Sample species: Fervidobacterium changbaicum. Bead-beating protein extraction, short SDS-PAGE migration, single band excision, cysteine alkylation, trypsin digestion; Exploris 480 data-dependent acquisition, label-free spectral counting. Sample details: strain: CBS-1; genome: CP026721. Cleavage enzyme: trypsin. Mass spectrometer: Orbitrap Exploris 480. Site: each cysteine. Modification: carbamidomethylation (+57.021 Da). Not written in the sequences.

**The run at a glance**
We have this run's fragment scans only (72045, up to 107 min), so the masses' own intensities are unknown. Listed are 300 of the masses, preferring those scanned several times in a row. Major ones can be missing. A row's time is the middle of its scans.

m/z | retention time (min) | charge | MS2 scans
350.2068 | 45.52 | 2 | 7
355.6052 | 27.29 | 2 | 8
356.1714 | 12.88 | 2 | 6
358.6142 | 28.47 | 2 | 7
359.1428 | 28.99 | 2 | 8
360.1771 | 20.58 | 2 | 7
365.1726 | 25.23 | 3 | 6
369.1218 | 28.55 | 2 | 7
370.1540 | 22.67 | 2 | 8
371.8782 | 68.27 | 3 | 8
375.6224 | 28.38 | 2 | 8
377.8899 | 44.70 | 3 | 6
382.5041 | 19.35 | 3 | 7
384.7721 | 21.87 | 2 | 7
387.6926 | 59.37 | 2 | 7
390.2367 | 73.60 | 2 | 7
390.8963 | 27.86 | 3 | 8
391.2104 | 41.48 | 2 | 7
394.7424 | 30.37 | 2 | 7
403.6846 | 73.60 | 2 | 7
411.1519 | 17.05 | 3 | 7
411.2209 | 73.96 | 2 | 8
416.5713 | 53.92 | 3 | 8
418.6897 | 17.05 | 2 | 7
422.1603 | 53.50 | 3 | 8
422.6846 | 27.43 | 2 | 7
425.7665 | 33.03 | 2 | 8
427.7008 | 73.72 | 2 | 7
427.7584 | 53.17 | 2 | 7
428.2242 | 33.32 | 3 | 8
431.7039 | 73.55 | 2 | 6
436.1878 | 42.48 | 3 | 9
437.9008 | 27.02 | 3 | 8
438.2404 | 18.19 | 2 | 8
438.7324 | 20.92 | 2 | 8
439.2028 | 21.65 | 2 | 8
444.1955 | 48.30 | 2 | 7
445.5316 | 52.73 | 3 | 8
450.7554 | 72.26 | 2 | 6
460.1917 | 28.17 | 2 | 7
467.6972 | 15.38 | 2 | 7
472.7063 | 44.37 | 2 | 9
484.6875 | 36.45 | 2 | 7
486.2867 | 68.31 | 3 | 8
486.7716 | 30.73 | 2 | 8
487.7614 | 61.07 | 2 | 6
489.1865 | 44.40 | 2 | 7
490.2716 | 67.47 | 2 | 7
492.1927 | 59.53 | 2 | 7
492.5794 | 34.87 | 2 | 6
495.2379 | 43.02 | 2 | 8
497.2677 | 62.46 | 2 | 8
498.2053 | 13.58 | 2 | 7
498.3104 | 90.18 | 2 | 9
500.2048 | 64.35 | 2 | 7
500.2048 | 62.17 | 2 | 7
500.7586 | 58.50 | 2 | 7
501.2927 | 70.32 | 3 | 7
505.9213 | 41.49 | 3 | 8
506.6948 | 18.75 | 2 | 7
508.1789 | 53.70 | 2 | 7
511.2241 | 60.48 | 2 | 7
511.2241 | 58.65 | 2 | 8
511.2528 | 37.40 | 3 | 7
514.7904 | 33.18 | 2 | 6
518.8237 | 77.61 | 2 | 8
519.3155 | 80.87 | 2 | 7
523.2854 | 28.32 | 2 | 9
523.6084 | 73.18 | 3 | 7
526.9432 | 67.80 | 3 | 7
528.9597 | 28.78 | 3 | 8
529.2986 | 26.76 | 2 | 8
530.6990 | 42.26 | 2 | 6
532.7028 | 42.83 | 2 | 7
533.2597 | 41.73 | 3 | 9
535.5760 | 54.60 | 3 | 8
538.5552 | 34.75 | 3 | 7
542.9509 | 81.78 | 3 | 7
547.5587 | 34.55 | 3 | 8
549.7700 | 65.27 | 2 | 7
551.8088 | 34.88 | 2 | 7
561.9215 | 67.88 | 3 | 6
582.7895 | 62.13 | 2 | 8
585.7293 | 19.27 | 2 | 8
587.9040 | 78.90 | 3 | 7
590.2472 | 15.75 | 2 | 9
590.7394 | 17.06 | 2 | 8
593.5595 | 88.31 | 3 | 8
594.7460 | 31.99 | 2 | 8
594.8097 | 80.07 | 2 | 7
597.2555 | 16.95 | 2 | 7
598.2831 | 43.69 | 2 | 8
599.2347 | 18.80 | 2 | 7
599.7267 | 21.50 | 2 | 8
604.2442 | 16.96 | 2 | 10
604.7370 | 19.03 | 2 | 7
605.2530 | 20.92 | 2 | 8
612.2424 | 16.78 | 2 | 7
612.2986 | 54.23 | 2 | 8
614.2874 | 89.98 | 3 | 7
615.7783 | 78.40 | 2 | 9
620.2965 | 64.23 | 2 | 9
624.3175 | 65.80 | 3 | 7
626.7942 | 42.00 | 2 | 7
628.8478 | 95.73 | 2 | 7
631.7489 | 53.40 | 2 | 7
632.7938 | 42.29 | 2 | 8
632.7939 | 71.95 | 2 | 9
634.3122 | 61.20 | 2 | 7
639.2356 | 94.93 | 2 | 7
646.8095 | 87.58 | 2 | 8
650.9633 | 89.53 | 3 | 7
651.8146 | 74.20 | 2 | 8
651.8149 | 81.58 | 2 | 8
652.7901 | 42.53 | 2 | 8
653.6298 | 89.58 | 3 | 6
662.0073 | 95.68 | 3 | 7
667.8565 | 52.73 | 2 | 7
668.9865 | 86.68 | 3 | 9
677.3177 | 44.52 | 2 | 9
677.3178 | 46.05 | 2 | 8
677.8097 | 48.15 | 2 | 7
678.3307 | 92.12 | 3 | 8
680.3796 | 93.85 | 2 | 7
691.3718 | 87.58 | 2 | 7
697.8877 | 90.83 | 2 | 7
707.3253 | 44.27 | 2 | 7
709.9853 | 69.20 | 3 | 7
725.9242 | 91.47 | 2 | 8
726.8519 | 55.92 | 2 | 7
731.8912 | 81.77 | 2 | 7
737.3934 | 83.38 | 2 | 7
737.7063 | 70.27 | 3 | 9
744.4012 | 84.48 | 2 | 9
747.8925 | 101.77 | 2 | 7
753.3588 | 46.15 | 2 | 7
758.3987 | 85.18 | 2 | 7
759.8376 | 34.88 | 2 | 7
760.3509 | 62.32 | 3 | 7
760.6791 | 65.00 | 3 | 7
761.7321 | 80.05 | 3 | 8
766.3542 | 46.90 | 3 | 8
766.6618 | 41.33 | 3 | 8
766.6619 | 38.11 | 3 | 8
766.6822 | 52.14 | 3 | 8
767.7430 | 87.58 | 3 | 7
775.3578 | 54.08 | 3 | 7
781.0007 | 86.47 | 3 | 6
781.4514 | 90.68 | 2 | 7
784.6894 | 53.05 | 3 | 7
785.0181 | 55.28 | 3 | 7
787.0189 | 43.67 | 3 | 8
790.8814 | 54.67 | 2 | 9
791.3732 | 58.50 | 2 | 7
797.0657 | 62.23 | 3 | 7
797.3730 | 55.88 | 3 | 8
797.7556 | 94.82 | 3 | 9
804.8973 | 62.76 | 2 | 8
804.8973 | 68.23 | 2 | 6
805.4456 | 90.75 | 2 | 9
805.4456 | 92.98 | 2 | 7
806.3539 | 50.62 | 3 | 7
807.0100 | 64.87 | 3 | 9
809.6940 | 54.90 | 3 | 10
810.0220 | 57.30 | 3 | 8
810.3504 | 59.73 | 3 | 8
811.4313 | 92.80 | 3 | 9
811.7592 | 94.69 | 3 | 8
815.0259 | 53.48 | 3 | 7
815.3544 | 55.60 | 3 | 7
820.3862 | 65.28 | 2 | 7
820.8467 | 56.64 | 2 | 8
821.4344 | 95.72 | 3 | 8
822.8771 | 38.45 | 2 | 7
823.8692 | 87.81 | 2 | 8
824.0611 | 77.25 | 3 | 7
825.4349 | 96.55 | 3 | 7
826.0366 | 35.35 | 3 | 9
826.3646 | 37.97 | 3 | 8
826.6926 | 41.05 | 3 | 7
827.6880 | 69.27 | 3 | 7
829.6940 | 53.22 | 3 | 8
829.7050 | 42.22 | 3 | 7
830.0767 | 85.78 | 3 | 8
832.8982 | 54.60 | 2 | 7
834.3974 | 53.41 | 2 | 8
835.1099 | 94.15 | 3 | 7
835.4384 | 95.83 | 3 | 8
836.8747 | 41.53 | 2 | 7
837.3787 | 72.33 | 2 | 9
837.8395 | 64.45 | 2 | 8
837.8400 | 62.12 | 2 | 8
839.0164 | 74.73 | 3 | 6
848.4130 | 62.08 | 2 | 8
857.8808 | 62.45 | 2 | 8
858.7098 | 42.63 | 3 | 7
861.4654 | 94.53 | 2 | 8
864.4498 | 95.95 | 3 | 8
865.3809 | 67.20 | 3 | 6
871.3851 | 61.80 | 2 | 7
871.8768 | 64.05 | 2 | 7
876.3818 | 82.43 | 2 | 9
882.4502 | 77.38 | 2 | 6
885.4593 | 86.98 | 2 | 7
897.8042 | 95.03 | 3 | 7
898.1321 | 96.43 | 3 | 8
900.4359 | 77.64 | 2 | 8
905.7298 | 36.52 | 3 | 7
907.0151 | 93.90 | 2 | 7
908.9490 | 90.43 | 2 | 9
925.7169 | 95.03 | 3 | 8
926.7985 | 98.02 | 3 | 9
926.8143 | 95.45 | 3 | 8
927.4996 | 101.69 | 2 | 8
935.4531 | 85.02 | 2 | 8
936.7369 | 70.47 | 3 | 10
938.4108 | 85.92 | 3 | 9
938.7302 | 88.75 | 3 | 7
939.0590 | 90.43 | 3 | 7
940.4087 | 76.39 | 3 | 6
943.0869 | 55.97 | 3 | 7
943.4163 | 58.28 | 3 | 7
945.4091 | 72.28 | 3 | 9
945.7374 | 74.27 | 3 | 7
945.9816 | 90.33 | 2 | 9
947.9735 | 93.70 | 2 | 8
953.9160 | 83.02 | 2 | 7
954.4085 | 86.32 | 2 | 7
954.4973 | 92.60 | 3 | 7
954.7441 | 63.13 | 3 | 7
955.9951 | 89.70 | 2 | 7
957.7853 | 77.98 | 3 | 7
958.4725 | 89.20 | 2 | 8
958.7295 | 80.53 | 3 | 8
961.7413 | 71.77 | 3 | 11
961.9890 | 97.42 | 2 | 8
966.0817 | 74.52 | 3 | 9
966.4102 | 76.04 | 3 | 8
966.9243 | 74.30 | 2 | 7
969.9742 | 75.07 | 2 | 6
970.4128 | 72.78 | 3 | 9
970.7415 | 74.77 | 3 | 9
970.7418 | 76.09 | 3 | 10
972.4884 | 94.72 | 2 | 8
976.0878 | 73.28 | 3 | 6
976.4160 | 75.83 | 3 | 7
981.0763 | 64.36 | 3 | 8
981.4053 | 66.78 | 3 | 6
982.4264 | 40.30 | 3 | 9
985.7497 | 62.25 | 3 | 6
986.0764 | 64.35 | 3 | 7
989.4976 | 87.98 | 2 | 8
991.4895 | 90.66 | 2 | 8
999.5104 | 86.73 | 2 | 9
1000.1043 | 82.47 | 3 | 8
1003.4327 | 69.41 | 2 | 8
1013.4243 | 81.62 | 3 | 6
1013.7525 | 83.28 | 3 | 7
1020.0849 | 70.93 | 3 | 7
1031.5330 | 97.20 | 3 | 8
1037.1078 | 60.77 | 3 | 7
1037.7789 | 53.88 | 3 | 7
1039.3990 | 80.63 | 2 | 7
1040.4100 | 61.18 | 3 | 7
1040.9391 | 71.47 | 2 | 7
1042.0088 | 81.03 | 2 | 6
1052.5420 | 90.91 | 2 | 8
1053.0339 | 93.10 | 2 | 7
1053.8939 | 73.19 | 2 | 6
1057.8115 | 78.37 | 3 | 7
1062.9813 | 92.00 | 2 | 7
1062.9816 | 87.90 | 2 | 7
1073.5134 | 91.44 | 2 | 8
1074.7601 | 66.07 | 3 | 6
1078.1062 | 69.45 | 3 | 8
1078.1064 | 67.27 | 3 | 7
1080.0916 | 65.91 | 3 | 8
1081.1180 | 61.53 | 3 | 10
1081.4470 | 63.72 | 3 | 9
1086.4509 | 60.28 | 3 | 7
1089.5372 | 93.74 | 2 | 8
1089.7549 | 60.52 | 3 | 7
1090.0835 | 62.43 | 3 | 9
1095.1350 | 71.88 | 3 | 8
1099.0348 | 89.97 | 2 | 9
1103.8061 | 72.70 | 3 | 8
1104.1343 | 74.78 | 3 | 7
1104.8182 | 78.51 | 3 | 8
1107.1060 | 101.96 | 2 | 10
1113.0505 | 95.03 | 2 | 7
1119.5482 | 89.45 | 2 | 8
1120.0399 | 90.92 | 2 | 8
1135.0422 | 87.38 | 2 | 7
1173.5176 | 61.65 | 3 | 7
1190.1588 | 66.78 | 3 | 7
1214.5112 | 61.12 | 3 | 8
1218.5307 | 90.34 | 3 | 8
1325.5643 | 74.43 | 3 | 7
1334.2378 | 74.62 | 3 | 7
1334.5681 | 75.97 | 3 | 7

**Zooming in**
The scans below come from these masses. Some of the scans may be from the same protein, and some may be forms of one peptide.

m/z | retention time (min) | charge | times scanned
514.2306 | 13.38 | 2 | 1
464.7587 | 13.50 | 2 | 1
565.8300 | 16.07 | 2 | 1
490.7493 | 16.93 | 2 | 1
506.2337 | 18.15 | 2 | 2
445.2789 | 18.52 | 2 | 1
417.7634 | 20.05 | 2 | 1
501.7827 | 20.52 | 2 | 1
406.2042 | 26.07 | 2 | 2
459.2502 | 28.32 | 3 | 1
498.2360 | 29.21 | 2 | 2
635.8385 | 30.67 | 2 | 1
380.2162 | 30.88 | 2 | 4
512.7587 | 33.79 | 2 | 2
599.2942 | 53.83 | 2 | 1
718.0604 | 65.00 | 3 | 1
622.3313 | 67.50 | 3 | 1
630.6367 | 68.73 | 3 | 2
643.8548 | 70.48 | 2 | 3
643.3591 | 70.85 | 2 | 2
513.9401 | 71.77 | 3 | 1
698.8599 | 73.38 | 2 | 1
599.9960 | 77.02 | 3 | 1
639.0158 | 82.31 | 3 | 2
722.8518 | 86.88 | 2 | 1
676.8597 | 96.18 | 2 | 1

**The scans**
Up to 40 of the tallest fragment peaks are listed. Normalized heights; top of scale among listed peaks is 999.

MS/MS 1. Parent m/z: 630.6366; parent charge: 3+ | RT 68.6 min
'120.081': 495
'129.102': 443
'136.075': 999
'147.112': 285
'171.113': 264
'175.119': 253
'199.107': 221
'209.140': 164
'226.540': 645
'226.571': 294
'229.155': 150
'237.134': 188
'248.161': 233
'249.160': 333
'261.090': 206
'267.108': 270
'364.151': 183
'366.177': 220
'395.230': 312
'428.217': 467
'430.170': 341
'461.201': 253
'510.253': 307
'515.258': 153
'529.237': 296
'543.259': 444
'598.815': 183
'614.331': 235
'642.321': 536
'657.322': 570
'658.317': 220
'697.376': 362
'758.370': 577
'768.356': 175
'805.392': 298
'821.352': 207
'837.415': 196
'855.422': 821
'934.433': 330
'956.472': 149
Assigned peaks: y1 +K = 147.112 | y2 +T = 248.161 | y3 +F = 395.230 | y4 +D = 510.253 | y5 +F = 657.322 | y6 +T = 758.370 | y7 +P = 855.422 | y7^2 = 428.217 | y8 +T = 956.472 | b4 = 543.259 | b5 +V = 642.321 | b6 +Y = 805.392 | b7 +E = 934.433 | y1-H2O = 129.102 | y7-H2O = 837.415 | a2 = 249.160 | a4 = 515.258 | a5 = 614.331 | TP-CO internal = 171.113 | TP internal = 199.107 | HV-CO internal = 209.140 | HV internal = 237.134 | EH internal = 267.108 | TFD internal = 364.151 | EHV internal = 366.177 | YEH internal = 430.170 | PTFD internal = 461.201 | YEHV internal = 529.237 | immonium F = 120.081 | immonium Y = 136.075
Sequences that fit:
1. IYEHVYETPTFDFTK (0.99)

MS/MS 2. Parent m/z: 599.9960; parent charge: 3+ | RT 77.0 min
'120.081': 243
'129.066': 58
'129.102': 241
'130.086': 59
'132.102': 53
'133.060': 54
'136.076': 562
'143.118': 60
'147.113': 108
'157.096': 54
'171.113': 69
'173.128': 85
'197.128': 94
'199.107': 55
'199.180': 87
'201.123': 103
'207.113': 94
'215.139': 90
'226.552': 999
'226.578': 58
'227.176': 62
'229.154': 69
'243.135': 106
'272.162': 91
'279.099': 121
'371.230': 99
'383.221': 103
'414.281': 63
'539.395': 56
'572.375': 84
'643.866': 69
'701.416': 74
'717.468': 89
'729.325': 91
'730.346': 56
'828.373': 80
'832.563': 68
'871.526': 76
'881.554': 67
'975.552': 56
Assigned peaks: y1 +K = 147.113 | y6 = 572.375 | y7 +E = 701.416 | y9 +GI = 871.526 | b6 = 729.325 | b7 +V = 828.373 | y1-H2O = 129.102 | y1-NH3 = 130.086 | y4-NH3 = 371.230 | immonium Y = 136.076
Sequences that fit:
1. VYVHDDVVGIELAGALK (0.90)

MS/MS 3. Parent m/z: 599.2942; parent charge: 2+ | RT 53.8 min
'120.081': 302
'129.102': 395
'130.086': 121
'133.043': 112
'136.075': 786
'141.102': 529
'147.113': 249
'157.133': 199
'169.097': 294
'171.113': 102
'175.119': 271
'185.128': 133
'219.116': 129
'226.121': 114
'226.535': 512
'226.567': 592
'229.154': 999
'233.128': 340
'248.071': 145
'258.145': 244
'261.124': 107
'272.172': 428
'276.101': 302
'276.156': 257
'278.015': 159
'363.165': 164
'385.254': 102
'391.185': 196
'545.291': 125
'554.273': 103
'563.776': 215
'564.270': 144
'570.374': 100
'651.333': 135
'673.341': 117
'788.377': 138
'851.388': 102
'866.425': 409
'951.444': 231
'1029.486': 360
Assigned peaks: y1 +K = 147.113 | y2 +E = 276.156 | y3 +D = 391.185 | y5 +FI = 651.333 | y7 +SQ = 866.425 | y8 +Y = 1029.486 | y9^2 +P = 563.776 | b2 +AP = 169.097 | y1-H2O = 129.102 | y1-NH3 = 130.086 | y2-H2O = 258.145 | a2 = 141.102 | SQF internal = 363.165 | immonium F = 120.081 | immonium Y = 136.075
Sequences that fit:
1. APYSQFIDEK (0.99)

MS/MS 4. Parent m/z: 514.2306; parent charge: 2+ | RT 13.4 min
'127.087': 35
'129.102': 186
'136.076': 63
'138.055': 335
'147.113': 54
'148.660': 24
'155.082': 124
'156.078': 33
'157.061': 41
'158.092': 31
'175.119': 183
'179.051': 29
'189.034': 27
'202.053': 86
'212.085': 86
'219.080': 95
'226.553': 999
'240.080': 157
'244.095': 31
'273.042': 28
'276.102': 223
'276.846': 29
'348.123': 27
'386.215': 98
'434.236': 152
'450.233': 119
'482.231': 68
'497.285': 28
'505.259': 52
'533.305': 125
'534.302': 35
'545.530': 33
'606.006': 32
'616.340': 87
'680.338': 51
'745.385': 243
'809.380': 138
Assigned peaks: y1 +R = 175.119 | y4 +STA = 434.236 | y5 +V = 533.305 | y6 +M[Oxidation] = 680.338 | y7 +E = 809.380 | b2 +AM[Oxidation] = 219.080 | b3 +E = 348.123 | y1-NH3 = 158.092 | y6-CH4SO = 616.340 | y7-CH4SO = 745.385 | b2-CH4SO = 155.082 | p-CH4SO^2 = 482.231
Sequences that fit:
1. AM[Oxidation]EM[Oxidation]VSTAR (0.99)

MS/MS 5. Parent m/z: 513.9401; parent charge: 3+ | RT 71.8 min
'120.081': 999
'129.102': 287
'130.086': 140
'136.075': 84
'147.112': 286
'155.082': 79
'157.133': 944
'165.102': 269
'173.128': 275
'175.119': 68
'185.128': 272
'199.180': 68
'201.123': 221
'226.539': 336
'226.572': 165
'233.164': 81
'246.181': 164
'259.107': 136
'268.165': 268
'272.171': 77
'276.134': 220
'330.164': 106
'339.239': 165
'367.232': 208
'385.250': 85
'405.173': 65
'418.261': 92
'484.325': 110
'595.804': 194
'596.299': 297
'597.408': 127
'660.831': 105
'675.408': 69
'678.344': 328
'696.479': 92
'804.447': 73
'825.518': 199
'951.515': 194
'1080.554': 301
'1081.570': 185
Assigned peaks: y1 +K = 147.112 | y4 +TGI = 418.261 | y6 +KE = 675.408 | y7 +E = 804.447 | y8 +F = 951.515 | y9 +E = 1080.554 | y11^2 +FQ = 678.344 | b2 +AL = 185.128 | y1-H2O = 129.102 | y1-NH3 = 130.086 | y4-NH3^2 = 201.123 | y10-H2O^2 = 595.804 | y10-NH3^2 = 596.299 | a2 = 157.133 | FQ internal = 276.134 | FQE internal = 405.173 | immonium F = 120.081
Sequences that fit:
1. ALFQEFEKETGIK (0.99)
Probably co-isolated: SIEVIVLPR, 2+, precursor 513.32. Ions: y1 = 175.119 | y2 = 272.171 | b3 = 330.164 | y4 = 484.325 | y5 = 597.408 | y6 = 696.479 | y7 = 825.518

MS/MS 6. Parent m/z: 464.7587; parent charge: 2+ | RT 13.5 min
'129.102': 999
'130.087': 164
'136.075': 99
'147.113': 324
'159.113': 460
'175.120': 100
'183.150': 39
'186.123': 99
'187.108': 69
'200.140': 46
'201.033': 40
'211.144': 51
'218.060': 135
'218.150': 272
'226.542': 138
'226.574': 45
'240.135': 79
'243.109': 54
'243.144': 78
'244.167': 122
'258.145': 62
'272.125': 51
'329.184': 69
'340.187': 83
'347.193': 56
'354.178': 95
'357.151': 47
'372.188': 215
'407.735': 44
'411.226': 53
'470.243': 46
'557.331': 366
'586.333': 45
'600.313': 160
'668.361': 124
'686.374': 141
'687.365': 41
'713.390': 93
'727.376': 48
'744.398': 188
Assigned peaks: y1 +K = 147.113 | y2 +A = 218.150 | y3 +E = 347.193 | y5 +PL = 557.331 | y6 +E = 686.374 | y7^2 +K = 407.735 | b3 +GGK = 243.144 | b4 +E = 372.188 | y1-H2O = 129.102 | y1-NH3 = 130.087 | y2-H2O = 200.140 | y3-H2O = 329.184 | y6-H2O = 668.361 | b4-H2O = 354.178 | EPL internal = 340.187 | PLEA internal = 411.226
Sequences that fit:
1. GGKEPLEAK (0.99)

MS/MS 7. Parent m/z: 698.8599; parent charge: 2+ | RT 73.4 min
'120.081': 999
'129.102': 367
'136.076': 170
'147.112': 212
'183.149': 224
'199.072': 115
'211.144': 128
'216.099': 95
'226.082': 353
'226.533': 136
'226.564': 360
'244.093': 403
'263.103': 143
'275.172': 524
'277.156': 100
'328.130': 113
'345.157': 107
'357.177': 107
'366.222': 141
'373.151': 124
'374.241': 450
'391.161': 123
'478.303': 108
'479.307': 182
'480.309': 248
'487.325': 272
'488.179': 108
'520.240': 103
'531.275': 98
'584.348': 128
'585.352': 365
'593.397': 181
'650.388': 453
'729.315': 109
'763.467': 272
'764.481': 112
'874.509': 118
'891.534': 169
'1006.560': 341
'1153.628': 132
Assigned peaks: y1 +K = 147.112 | y3 +GA = 275.172 | y4 +V = 374.241 | y5 +I = 487.325 | y6 +Y = 650.388 | y7 +L = 763.467 | y8 +Q = 891.534 | y9 +D = 1006.560 | y10 +F = 1153.628 | b2 +EN = 244.093 | b3 +F = 391.161 | y1-H2O = 129.102 | y8-NH3 = 874.509 | b2-H2O = 226.082 | b3-H2O = 373.151 | b4-H2O = 488.179 | b6-H2O = 729.315 | a2 = 216.099 | FD internal = 263.103 | LY internal = 277.156 | DQL internal = 357.177 | DQLY internal = 520.240 | immonium F = 120.081 | immonium Y = 136.076
Sequences that fit:
1. ENFDQLYIVGAK (0.99)

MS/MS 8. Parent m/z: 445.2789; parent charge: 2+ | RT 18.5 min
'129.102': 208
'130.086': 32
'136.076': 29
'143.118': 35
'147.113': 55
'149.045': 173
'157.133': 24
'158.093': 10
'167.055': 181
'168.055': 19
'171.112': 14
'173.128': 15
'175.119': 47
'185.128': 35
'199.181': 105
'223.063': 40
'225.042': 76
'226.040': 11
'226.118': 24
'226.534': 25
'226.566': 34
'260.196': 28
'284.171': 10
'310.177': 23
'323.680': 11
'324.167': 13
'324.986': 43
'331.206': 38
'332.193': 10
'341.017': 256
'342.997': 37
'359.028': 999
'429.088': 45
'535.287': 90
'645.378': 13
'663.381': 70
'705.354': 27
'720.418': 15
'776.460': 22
Assigned peaks: y1 +K = 147.113 | y2 +Y = 310.177 | y4 +PQ = 535.287 | y5 +K = 663.381 | y5^2 = 332.193 | y6 +I = 776.460 | y1-H2O = 129.102 | y1-NH3 = 130.086 | y5-NH3^2 = 323.680 | a2 = 199.181 | immonium Y = 136.076
Sequences that fit:
1. LIKPQYK (0.85)

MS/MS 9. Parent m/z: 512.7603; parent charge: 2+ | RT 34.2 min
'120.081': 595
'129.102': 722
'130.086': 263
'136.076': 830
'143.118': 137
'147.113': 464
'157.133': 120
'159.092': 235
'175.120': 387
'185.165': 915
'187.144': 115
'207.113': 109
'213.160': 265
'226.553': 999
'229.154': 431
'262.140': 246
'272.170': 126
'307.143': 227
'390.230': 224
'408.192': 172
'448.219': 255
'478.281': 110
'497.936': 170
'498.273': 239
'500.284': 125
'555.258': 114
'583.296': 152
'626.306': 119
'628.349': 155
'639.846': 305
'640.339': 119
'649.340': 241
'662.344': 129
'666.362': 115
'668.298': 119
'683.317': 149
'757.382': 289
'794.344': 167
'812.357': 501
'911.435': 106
Assigned peaks: y1 +K = 147.113 | y2 +C = 307.143 | y3 +T = 408.192 | y4 +F = 555.258 | y5 +A = 626.306 | y6 +G = 683.317 | y7 +E = 812.357 | y8 +V = 911.435 | b2 +IV = 213.160 | y1-H2O = 129.102 | y1-NH3 = 130.086 | y7-H2O = 794.344 | a2 = 185.165 | immonium F = 120.081
Sequences that fit:
1. IVEGAFTCK (0.99)

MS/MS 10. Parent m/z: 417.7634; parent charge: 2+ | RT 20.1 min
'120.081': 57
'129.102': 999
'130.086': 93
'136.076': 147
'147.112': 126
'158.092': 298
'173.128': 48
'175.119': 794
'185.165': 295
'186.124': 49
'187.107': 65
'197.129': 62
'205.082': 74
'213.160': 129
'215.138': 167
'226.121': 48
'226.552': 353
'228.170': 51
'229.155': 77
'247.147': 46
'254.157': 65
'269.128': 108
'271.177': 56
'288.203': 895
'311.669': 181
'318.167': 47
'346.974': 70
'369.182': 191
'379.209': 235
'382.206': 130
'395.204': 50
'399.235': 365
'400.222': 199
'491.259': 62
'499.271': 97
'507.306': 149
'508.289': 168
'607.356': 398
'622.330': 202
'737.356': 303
Assigned peaks: y1 +R = 175.119 | y3 +YG = 395.204 | y4 +I = 508.289 | y5 +V = 607.356 | b2 +VK = 228.170 | y1-NH3 = 158.092 | y4-NH3 = 491.259 | immonium Y = 136.076
Sequences that fit:
1. VKVIYGR (0.95)

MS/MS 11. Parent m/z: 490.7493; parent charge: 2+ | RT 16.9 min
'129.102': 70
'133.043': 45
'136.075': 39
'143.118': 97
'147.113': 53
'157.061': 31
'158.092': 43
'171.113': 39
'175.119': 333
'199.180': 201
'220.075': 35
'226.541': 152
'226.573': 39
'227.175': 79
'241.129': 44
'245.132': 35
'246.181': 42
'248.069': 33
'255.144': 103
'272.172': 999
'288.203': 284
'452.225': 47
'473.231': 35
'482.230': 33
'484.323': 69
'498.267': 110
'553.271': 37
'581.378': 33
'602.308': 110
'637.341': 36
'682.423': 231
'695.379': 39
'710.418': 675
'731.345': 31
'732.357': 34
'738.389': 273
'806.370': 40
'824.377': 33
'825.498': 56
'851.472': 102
Assigned peaks: no ion series assigned
Sequences that fit: no confident match

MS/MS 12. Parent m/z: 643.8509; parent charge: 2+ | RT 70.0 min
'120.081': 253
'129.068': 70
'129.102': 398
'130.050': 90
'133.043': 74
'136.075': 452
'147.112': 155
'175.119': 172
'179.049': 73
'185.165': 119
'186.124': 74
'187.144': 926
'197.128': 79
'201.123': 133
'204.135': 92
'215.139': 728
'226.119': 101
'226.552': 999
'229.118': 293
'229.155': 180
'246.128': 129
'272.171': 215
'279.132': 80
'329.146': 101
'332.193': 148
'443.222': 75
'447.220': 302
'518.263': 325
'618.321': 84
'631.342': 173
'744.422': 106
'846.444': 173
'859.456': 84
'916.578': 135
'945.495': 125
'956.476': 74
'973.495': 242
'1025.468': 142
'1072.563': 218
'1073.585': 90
Assigned peaks: y1 +K = 147.112 | y2 +G = 204.135 | y4 +GA = 332.193 | y5 +N[Deamidated] = 447.220 | y7 +LA = 631.342 | y8 +L = 744.422 | y9 +D = 859.456 | y10 +N = 973.495 | y11 +V = 1072.563 | b2 +TL = 215.139 | y1-H2O = 129.102 | y2-H2O = 186.124 | y10-NH3 = 956.476 | b2-H2O = 197.128 | a2 = 187.144 | DL-CO internal = 201.123 | DL internal = 229.118 | VND internal = 329.146
Sequences that fit:
1. TLVNDLLAN[Deamidated]GAGK (0.99)

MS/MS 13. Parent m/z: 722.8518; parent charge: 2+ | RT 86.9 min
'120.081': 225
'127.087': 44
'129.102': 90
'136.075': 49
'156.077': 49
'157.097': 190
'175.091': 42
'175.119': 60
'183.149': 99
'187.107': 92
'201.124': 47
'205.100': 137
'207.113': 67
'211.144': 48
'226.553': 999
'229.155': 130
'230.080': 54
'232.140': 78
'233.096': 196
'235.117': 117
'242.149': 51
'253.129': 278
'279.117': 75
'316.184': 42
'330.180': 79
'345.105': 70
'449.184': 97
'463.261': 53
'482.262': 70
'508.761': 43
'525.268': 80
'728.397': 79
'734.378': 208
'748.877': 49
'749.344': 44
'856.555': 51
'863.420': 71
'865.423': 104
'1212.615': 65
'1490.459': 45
Assigned peaks: y1 +H = 156.077 | y2 +P = 253.129 | y4 +PI = 463.261 | y7 +PSS = 734.378 | y8 +M = 865.423 | y11 +FSI = 1212.615 | b2 +TM = 233.096 | y2-H2O = 235.117 | b4-H2O = 449.184 | a2 = 205.100 | PSSPI internal = 482.262 | immonium F = 120.081
Sequences that fit:
1. TMFSIMPSSPIPH (0.99)

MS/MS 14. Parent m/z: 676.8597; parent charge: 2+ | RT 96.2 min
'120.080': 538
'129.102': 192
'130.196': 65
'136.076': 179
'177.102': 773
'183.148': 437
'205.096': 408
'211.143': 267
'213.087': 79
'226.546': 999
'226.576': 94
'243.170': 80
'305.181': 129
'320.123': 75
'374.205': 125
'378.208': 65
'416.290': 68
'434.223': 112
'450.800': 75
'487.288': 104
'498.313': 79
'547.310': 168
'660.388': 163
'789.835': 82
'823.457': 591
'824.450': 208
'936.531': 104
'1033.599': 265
Assigned peaks: y3 +ASK = 305.181 | y4 +E = 434.223 | y5 +L = 547.310 | y6 +L = 660.388 | y7 +Y = 823.457 | y8 +I = 936.531 | y9 +P = 1033.599 | b2 +GF = 205.096 | b3 +D = 320.123 | y1-H2O = 129.102 | a2 = 177.102 | PI-CO internal = 183.148 | PI internal = 211.143 | DP internal = 213.087 | PIY internal = 374.205 | PIYL internal = 487.288 | immonium F = 120.080 | immonium Y = 136.076
Sequences that fit:
1. GFDPIYLLEASK (0.99)

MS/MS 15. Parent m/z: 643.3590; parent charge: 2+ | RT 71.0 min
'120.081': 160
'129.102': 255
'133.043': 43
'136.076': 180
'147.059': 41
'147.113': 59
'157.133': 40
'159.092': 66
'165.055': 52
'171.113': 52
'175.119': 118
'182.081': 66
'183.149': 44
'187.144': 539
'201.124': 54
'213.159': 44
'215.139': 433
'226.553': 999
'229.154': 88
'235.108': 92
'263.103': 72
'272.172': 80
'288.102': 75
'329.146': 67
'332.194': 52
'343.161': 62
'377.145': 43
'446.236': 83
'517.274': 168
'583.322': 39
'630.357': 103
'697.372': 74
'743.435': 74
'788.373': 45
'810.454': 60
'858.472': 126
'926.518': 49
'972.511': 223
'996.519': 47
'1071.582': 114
Relative to scan 12, the neutral mass is about 0.98 Da lighter. Shared peaks include scan 12's b2, y1 and y4. Shifted by that mass: scan 12's y5 to 446.236, y7 to 630.357, y8 to 743.435, y9 to 858.472, y10 to 972.511.
Assigned peaks: y1 +K = 147.113 | y4 +GAG = 332.194 | y5 +N = 446.236 | y6 +A = 517.274 | y7 +L = 630.357 | y8 +L = 743.435 | y9 +D = 858.472 | y10 +N = 972.511 | y11 +V = 1071.582 | b2 +TL = 215.139 | y1-H2O = 129.102 | a2 = 187.144 | VND internal = 329.146 | NDL internal = 343.161
Sequences that fit:
1. TLVNDLLANGAGK (0.99)

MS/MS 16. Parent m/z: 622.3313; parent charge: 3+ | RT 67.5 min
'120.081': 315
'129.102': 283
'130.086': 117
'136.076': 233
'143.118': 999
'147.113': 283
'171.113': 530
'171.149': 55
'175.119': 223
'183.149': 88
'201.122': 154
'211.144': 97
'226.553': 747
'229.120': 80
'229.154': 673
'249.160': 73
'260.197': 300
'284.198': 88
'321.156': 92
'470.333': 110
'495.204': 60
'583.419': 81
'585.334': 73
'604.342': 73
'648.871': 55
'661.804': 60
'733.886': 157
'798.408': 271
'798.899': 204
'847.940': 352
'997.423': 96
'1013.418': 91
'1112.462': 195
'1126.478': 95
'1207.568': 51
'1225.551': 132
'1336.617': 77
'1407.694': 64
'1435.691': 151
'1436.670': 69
Assigned peaks: y1 +K = 147.113 | y2 +I = 260.197 | y4 +PI = 470.333 | y5 +L = 583.419 | y12^2 = 733.886 | y13^2 +E = 798.408 | y14^2 +V = 847.940 | b2 +AV = 171.113 | y1-H2O = 129.102 | y1-NH3 = 130.086 | a2 = 143.118 | LP-CO internal = 183.149 | VE-CO internal = 201.122 | LP internal = 211.144 | VE internal = 229.120 | immonium Y = 136.076
Sequences that fit:
1. AVVENYGDRYDLPIIK (0.90)

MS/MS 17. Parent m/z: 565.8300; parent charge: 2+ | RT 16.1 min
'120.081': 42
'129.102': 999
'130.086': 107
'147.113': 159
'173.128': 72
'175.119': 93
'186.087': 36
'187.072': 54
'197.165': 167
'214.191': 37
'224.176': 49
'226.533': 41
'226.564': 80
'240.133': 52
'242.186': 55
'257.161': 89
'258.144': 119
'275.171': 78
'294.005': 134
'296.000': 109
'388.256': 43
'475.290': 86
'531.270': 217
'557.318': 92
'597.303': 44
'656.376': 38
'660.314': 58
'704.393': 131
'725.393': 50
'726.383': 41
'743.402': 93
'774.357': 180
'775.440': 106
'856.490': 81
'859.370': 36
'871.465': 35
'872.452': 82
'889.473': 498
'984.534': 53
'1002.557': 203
Assigned peaks: y1 +K = 147.113 | y2 +Q = 275.171 | y3 +L = 388.256 | y4 +S = 475.290 | y6 +TQ = 704.393 | y7 +A = 775.440 | y8 +N = 889.473 | y9 +I = 1002.557 | b2 +KI = 242.186 | b6 = 656.376 | b7 +S = 743.402 | b8 +L = 856.490 | b9 +Q = 984.534 | y1-H2O = 129.102 | y1-NH3 = 130.086 | y2-H2O = 257.161 | y2-NH3 = 258.144 | y8-H2O = 871.465 | y8-NH3 = 872.452 | b2-H2O = 224.176 | b7-H2O = 725.393 | b7-NH3 = 726.383 | a2 = 214.191 | p-NH3^2 = 557.318 | NA internal = 186.087
Sequences that fit:
1. KINATQSLQK (0.99)

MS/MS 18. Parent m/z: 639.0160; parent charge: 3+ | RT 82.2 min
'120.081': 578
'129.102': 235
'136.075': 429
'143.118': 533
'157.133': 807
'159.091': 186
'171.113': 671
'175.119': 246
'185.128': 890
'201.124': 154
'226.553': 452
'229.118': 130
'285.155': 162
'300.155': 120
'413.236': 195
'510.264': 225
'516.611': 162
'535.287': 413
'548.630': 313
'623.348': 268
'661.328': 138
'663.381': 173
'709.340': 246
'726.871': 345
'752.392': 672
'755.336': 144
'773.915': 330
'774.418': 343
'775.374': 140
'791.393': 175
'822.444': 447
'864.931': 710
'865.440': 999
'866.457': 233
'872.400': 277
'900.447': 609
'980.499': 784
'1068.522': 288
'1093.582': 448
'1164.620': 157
Assigned peaks: y4 = 535.287 | y5 +K = 663.381 | y13^2 = 773.915 | y14^2 +P = 822.444 | y14^3 = 548.630 | b2 +GI = 171.113 | y1-H2O = 129.102 | a2 = 143.118 | ADL internal = 300.155 | ADLI internal = 413.236 | immonium Y = 136.075 | immonium W = 159.091 | y13^2+i = 774.418
Sequences that fit:
1. GITPPTSWADLIKPQYK (0.90)

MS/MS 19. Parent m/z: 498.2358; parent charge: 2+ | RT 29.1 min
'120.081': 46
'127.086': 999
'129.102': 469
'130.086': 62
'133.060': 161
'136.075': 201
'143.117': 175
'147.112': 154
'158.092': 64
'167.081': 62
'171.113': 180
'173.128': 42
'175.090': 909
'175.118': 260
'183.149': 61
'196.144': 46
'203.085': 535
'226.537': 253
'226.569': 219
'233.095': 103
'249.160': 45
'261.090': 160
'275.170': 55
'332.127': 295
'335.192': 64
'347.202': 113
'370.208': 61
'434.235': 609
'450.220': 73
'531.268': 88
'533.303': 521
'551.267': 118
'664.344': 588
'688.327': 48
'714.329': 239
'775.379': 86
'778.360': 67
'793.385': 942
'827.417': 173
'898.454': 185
Compared with scan 4, this peptide measures about 31.99 Da lighter. Recurring here: scan 4's y1, y4 and y5.
Assigned peaks: y1 +R = 175.118 | y3 +TA = 347.202 | y4 +S = 434.235 | y5 +V = 533.303 | y6 +M = 664.344 | y7 +E = 793.385 | b2 +AM = 203.085 | b3 +E = 332.127 | y1-NH3 = 158.092 | y7-H2O = 775.379 | a2 = 175.090 | ME-CO internal = 233.095 | ME internal = 261.090
Sequences that fit:
1. AMEMVSTAR (0.99)

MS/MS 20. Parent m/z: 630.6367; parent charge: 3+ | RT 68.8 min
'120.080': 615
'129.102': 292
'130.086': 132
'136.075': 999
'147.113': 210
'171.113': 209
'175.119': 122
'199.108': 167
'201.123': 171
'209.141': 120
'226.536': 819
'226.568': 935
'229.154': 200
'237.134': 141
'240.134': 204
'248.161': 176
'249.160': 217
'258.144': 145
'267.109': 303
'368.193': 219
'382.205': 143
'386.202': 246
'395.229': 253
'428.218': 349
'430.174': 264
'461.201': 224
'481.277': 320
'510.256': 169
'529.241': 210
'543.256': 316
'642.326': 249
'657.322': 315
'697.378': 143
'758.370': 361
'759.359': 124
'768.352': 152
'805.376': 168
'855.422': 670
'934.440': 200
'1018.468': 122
Same precursor as scan 1 and at about the same time. Recurring here: that scan's y1, y2, y3, y4, y5, y6, y7 and y7^2.
Assigned peaks: y1 +K = 147.113 | y2 +T = 248.161 | y3 +F = 395.229 | y4 +D = 510.256 | y5 +F = 657.322 | y6 +T = 758.370 | y7 +P = 855.422 | y7^2 = 428.218 | b4 = 543.256 | b5 +V = 642.326 | b6 +Y = 805.376 | b7 +E = 934.440 | y1-H2O = 129.102 | y1-NH3 = 130.086 | a2 = 249.160 | TP-CO internal = 171.113 | TP internal = 199.108 | HV-CO internal = 209.141 | HV internal = 237.134 | EH internal = 267.109 | YEH internal = 430.174 | PTFD internal = 461.201 | YEHV internal = 529.241 | immonium F = 120.080 | immonium Y = 136.075
Sequences that fit:
1. IYEHVYETPTFDFTK (0.99)

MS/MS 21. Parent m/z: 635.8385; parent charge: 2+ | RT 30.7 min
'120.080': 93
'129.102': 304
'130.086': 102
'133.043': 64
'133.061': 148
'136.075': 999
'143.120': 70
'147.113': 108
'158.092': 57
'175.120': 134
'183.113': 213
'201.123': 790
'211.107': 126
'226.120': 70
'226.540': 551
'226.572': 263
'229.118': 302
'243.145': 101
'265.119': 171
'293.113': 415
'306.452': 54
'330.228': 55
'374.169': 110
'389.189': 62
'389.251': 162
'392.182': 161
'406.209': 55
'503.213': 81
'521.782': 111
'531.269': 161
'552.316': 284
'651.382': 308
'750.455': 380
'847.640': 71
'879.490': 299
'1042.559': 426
Assigned peaks: y1 +K = 147.113 | y3 +NK = 389.251 | y4 +Y = 552.316 | y5 +V = 651.382 | y6 +V = 750.455 | y7 +E = 879.490 | y8 +Y = 1042.559 | y8^2 = 521.782 | b2 +EV = 229.118 | b3 +Y = 392.182 | y1-H2O = 129.102 | y1-NH3 = 130.086 | b2-H2O = 211.107 | b3-H2O = 374.169 | b4-H2O = 503.213 | a2 = 201.123 | NK internal = 243.145 | YE-CO internal = 265.119 | YE internal = 293.113 | YNK internal = 406.209 | immonium Y = 136.075
Sequences that fit:
1. EVYEVVYNKK (0.99)

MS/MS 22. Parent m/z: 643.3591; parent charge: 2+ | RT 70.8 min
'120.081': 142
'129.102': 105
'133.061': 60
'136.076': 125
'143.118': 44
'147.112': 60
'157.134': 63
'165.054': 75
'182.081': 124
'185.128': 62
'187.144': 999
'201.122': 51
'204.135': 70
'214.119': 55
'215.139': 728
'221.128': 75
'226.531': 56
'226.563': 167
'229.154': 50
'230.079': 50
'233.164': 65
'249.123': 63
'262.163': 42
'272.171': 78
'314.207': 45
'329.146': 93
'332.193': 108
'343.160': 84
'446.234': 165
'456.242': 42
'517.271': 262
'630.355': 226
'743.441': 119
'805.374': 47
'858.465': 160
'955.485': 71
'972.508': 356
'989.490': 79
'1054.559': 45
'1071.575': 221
The same precursor as scan 15 and at about the same time. Shared peaks include scan 15's y4, y5, y6, y7, y8, y9, y10 and y11.
Assigned peaks: y1 +K = 147.112 | y2 +G = 204.135 | y4 +GA = 332.193 | y5 +N = 446.234 | y6 +A = 517.271 | y7 +L = 630.355 | y8 +L = 743.441 | y9 +D = 858.465 | y10 +N = 972.508 | y11 +V = 1071.575 | b2 +TL = 215.139 | b3 +V = 314.207 | y1-H2O = 129.102 | y10-NH3 = 955.485 | y11-NH3 = 1054.559 | a2 = 187.144 | LA-CO internal = 157.134 | LA internal = 185.128 | VN internal = 214.119 | ND internal = 230.079 | VND internal = 329.146 | NDL internal = 343.160 | NDLL internal = 456.242
Sequences that fit:
1. TLVNDLLANGAGK (0.99)

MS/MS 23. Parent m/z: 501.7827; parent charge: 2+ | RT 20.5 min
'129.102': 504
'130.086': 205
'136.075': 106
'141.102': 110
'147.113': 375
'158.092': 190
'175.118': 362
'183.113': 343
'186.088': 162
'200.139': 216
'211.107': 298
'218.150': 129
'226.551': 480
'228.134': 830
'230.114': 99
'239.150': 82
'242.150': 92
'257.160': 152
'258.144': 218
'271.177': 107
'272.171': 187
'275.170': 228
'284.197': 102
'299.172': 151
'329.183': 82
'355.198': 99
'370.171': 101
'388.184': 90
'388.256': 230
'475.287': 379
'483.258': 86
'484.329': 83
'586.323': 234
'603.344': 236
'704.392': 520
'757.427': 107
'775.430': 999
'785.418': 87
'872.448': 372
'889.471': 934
Relative to scan 17, this peptide measures about 128.09 Da lighter. Shared peaks include that scan's y1, y2, y3, y4, y6, y7 and y8.
Assigned peaks: y1 +K = 147.113 | y2 +Q = 275.170 | y3 +L = 388.256 | y4 +S = 475.287 | y5 +Q = 603.344 | y6 +T = 704.392 | y7 +A = 775.430 | y8 +N = 889.471 | b2 +IN = 228.134 | b3 +A = 299.172 | y1-H2O = 129.102 | y1-NH3 = 130.086 | y2-H2O = 257.160 | y2-NH3 = 258.144 | y5-NH3 = 586.323 | y8-NH3 = 872.448 | b2-NH3 = 211.107 | a2 = 200.139 | a3 = 271.177 | NA-CO internal = 158.092 | NA internal = 186.088 | TQ internal = 230.114 | LQ internal = 242.150 | QSL internal = 329.183 | ATQS internal = 388.184
Sequences that fit:
1. INATQSLQK (0.99)

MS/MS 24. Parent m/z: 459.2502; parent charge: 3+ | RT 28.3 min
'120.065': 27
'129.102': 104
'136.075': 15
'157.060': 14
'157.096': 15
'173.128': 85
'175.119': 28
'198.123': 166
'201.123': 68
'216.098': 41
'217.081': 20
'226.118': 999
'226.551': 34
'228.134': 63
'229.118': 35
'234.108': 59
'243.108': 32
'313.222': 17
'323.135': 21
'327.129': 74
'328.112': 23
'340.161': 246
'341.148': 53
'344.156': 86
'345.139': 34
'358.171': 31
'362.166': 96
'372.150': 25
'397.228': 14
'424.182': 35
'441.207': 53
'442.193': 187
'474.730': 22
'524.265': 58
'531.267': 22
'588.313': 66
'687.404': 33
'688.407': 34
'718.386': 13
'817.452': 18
Assigned peaks: y1 +R = 175.119 | y7^2 = 474.730 | y8^2 +V = 524.265 | y9^2 +K = 588.313 | b2 +SL = 201.123 | a2 = 173.128
Sequences that fit:
1. SLKVEMEEVRR (0.90)

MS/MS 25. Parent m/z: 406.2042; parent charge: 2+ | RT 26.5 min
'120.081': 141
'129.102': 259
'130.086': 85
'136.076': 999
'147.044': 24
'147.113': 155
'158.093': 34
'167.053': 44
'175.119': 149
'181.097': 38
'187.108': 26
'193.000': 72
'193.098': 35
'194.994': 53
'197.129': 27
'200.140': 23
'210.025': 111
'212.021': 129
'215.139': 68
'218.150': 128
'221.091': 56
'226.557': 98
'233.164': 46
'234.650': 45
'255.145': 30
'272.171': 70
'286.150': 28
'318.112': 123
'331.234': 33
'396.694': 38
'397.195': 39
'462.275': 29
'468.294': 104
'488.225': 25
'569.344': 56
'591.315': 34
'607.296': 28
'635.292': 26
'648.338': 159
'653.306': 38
Assigned peaks: y1 +K = 147.113 | y2 +A = 218.150 | y3 +I = 331.234 | y4 +M = 462.275 | y5 +E = 591.315 | y6 +G = 648.338 | b2 +YG = 221.091 | y1-H2O = 129.102 | y1-NH3 = 130.086 | y2-H2O = 200.140 | a2 = 193.098 | p-H2O^2 = 397.195 | GEM internal = 318.112 | immonium Y = 136.076
Sequences that fit:
1. YGEMIAK (0.99)

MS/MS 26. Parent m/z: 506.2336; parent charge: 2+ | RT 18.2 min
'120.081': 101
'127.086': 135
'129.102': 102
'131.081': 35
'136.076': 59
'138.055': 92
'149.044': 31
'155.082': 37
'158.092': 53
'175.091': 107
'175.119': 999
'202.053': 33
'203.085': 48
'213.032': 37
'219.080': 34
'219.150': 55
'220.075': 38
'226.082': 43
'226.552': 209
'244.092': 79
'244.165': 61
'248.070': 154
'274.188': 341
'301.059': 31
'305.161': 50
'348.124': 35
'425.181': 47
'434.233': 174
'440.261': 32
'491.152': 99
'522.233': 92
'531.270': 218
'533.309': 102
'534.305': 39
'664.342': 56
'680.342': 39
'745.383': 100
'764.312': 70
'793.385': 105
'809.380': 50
Against scan 4, this peptide measures about 15.99 Da lighter. The peaks in common include scan 4's b2, b3, y1, y4 and y5. Moved by the same mass: scan 4's y6 to 664.342, y7 to 793.385.
Assigned peaks: y1 +R = 175.119 | y4 +STA = 434.233 | y5 +V = 533.309 | y6 +M = 664.342 | y7 +E = 793.385 | b2 +AM[Oxidation] = 219.080 | b3 +E = 348.124 | y1-NH3 = 158.092 | b2-CH4SO = 155.082
Sequences that fit:
1. AM[Oxidation]EMVSTAR (0.95)

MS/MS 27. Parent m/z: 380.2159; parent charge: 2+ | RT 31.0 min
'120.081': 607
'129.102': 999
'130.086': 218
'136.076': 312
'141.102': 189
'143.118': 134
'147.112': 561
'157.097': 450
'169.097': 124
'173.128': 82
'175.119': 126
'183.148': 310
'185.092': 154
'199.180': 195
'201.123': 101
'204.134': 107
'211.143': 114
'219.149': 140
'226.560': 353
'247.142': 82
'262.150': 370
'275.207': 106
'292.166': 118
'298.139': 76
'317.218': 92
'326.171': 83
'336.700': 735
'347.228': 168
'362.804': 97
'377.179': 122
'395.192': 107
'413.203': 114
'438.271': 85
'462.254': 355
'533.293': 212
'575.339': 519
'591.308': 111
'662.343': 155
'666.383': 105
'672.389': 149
Assigned peaks: y1 +K = 147.112 | y3 +SI = 347.228 | y4 +D = 462.254 | y5 +I = 575.339 | y6 +P = 672.389 | y6^2 = 336.700 | b2 +SP = 185.092 | b4 +ID = 413.203 | y1-H2O = 129.102 | y1-NH3 = 130.086 | b4-H2O = 395.192 | a2 = 157.097 | PID internal = 326.171
Sequences that fit:
1. SPIDSIK (0.98)

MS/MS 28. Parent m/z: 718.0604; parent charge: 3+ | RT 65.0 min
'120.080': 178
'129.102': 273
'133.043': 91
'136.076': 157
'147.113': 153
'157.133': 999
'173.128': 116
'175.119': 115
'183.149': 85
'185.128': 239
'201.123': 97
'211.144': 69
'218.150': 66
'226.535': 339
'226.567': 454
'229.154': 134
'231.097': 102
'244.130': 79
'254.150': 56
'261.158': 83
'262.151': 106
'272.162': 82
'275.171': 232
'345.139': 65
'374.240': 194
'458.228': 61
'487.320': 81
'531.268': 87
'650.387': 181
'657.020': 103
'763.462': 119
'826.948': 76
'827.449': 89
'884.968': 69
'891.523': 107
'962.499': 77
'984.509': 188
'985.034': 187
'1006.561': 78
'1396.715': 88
Relative to scan 7, this peptide measures about 755.45 Da heavier. Recurring here: scan 7's y1, y3, y4, y5, y6, y7, y8 and y9.
Assigned peaks: y1 +K = 147.113 | y2 +A = 218.150 | y3 +G = 275.171 | y4 +V = 374.240 | y5 +I = 487.320 | y6 +Y = 650.387 | y7 +L = 763.462 | y8 +Q = 891.523 | y9 +D = 1006.561 | y12 +ENF = 1396.715 | y14^2 +KK = 826.948 | y17^2 +SLD = 984.509 | b2 +AI = 185.128 | b3 +S = 272.162 | y1-H2O = 129.102 | y2-NH3 = 201.123 | b3-H2O = 254.150 | a2 = 157.133 | DK internal = 244.130 | immonium F = 120.080 | immonium Y = 136.076 | y14^2+i = 827.449
Sequences that fit:
1. AISLDKKENFDQLYIVGAK (0.99)

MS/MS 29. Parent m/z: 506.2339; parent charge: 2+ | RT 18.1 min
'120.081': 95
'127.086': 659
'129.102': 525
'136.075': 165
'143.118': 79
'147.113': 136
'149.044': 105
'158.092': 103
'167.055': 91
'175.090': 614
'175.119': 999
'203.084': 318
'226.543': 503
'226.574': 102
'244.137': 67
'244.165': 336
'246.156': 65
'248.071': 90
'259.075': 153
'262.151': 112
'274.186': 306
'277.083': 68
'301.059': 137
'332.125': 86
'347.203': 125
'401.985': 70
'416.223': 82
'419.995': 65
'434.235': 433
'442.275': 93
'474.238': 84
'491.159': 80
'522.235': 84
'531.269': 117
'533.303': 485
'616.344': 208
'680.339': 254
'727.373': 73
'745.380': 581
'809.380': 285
The same precursor as scan 26 and at about the same time. A modification may sit on another residue here, which would move the fragments between the two sites. The peaks in common include that scan's y1, y4 and y5.
Assigned peaks: y1 +R = 175.119 | y2 +A = 246.156 | y3 +T = 347.203 | y4 +S = 434.235 | y5 +V = 533.303 | y6 +M[Oxidation] = 680.339 | y7 +E = 809.380 | b2 +AM = 203.084 | b3 +E = 332.125 | y1-NH3 = 158.092 | y4-H2O = 416.223 | y6-CH4SO = 616.344 | y7-CH4SO = 745.380 | a2 = 175.090 | EM[Oxidation]-H2O internal = 259.075 | EM[Oxidation] internal = 277.083
Sequences that fit:
1. AMEM[Oxidation]VSTAR (0.99)

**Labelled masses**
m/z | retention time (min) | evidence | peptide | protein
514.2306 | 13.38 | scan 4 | AM[Oxidation]EM[Oxidation]VSTAR | atpG
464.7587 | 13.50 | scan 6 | GGKEPLEAK | Iron ABC transporter substrate-binding protein (A0ABX5QUD5)
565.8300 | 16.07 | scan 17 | KINATQSLQK | atpG
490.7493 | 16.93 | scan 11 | unlabelled | -
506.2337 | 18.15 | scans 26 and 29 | AMEM[Oxidation]VSTAR | atpG
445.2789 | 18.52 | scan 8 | LIKPQYK | Iron ABC transporter substrate-binding protein (A0ABX5QUD5)
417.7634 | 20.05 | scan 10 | VKVIYGR | atpG
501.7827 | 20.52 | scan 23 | INATQSLQK | atpG
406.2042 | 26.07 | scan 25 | YGEMIAK | gpsA
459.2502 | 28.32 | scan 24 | SLKVEMEEVRR | gpsA
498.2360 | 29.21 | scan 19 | AMEMVSTAR | atpG
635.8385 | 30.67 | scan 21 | EVYEVVYNKK | gpsA
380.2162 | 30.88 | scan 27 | SPIDSIK | gpsA
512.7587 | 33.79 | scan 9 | IVEGAFTCK | gpsA
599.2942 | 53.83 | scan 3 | APYSQFIDEK | Iron ABC transporter substrate-binding protein (A0ABX5QUD5)
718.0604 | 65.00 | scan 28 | AISLDKKENFDQLYIVGAK | atpG
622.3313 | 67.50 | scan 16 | AVVENYGDRYDLPIIK | gpsA
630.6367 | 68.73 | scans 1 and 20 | IYEHVYETPTFDFTK | atpG
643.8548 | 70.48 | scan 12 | TLVNDLLAN[Deamidated]GAGK | atpG
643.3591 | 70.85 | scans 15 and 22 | TLVNDLLANGAGK | atpG
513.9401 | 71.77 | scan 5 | ALFQEFEKETGIK | Iron ABC transporter substrate-binding protein (A0ABX5QUD5)
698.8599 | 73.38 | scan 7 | ENFDQLYIVGAK | atpG
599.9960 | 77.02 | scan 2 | VYVHDDVVGIELAGALK | gpsA
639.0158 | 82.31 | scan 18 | GITPPTSWADLIKPQYK | Iron ABC transporter substrate-binding protein (A0ABX5QUD5)
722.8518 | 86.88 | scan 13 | TMFSIMPSSPIPH | Response regulator (A0ABX5QSZ1)
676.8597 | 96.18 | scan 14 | GFDPIYLLEASK | gpsA

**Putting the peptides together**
- Scans 1, 4, 7, 10, 12, 15, 17, 19, 20, 22, 23, 26, 28 and 29: 8 peptides of ATP synthase gamma chain (atpG, A0AAE5XDN5). These scans cover residues 12-21, 25-33, 96-114 and 128-162 of its 280 residues.
- Scans 2, 9, 14, 16, 21, 24, 25 and 27: 8 peptides of Glycerol-3-phosphate dehydrogenase [NAD(P)+] (gpsA, A0ABX5QR69). These scans cover residues 161-177, 245-263, 265-306 and 312-322 of its 330 residues.
- Scans 3, 5, 6, 8 and 18: 5 peptides of Iron ABC transporter substrate-binding protein (CBS1_07580, A0ABX5QUD5). These scans cover residues 21-33, 82-91, 120-136 and 239-247 of its 313 residues.